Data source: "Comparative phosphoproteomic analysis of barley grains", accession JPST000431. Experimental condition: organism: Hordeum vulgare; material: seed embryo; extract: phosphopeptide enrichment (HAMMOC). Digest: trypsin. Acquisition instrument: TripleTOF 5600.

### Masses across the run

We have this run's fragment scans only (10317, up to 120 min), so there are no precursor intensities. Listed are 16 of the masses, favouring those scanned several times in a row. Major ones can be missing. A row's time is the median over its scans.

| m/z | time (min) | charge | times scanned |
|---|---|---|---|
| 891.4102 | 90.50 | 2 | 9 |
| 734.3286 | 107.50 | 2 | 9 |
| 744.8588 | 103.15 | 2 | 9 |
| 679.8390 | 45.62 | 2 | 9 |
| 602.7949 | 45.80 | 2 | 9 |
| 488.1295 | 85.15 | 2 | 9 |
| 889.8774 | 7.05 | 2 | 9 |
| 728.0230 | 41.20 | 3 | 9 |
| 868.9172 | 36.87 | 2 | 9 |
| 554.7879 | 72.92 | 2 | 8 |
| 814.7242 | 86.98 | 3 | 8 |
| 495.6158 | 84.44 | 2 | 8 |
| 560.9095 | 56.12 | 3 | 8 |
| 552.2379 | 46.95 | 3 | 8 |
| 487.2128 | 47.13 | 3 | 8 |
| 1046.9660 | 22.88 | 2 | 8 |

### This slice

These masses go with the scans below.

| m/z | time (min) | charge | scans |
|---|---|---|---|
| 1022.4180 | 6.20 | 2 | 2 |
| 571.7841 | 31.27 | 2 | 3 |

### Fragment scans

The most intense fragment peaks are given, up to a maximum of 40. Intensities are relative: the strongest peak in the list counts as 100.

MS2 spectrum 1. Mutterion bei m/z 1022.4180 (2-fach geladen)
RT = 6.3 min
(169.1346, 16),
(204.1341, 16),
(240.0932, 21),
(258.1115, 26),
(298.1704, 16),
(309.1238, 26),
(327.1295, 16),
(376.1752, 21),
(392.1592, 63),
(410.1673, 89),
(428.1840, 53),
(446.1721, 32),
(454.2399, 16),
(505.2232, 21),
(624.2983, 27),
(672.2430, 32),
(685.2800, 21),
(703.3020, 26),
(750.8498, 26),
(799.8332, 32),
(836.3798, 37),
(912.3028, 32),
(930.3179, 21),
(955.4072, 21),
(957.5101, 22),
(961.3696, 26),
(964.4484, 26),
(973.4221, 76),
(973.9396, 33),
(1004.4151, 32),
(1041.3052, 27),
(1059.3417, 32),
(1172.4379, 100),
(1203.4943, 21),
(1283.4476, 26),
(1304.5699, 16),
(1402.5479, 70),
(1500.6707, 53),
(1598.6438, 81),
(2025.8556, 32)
Rank 1: EQSTPVTELEEES[+79.9663]EGDGK
Estimated probability: 0.99
Assigned peaks:
m/z 1172.4379: y10
m/z 1598.6438: y14
m/z 973.4221: precursor-H3PO4 2+
m/z 1402.5479: y12
m/z 1500.6707: y14-H3PO4
m/z 428.1840: b4-H2O
m/z 799.8332: y14 2+
m/z 912.3028: y8-H2O
m/z 1059.3417: y9
m/z 624.2983: b6-H2O
m/z 258.1115: b2
m/z 703.3020: y7-H3PO4
m/z 750.8498: y14-H3PO4 2+
m/z 961.3696: y9-H3PO4
m/z 1283.4476: y11-H2O
m/z 240.0932: b2-H2O
m/z 376.1752: y4
m/z 505.2232: y5
m/z 930.3179: y8
m/z 1203.4943: y11-H3PO4
m/z 1304.5699: y12-H3PO4
m/z 204.1341: y2
m/z 327.1295: b3-H2O

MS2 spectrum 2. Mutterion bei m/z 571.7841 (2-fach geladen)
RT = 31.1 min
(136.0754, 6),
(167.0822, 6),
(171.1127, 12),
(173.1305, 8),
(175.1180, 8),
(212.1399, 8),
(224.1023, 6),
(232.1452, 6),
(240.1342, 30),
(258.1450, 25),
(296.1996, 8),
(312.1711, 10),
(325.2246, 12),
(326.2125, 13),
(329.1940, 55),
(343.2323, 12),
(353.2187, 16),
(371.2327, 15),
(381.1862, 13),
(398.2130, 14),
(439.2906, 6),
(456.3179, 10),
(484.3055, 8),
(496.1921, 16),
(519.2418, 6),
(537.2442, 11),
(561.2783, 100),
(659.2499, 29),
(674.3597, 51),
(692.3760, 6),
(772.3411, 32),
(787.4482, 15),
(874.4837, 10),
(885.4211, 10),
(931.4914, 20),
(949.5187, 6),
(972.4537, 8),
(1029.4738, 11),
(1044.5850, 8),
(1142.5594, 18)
Rank 1: LGSLLYS[+79.9663]PGR
Estimated probability: 0.99
Assigned peaks:
m/z 561.2783: y5-H3PO4
m/z 329.1940: y3
m/z 674.3597: y6-H3PO4
m/z 772.3411: y6
m/z 240.1342: b3-H2O
m/z 659.2499: y5
m/z 258.1450: b3
m/z 931.4914: y9-H3PO4
m/z 1142.5594: precursor
m/z 496.1921: y4
m/z 353.2187: b4-H2O
m/z 787.4482: y7-H3PO4
m/z 371.2327: b4
m/z 398.2130: y4-H3PO4
m/z 171.1127: b2
m/z 343.2323: a4
m/z 1029.4738: y9
m/z 885.4211: y7
m/z 312.1711: y3-NH3
m/z 874.4837: y8-H3PO4
m/z 456.3179: a5
m/z 175.1180: y1
m/z 972.4537: y8
m/z 484.3055: b5
m/z 136.0754: imm Y

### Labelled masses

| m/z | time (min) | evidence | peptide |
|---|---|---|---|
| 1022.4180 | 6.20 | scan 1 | EQSTPVTELEEES[+79.9663]EGDGK |
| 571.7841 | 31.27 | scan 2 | LGSLLYS[+79.9663]PGR |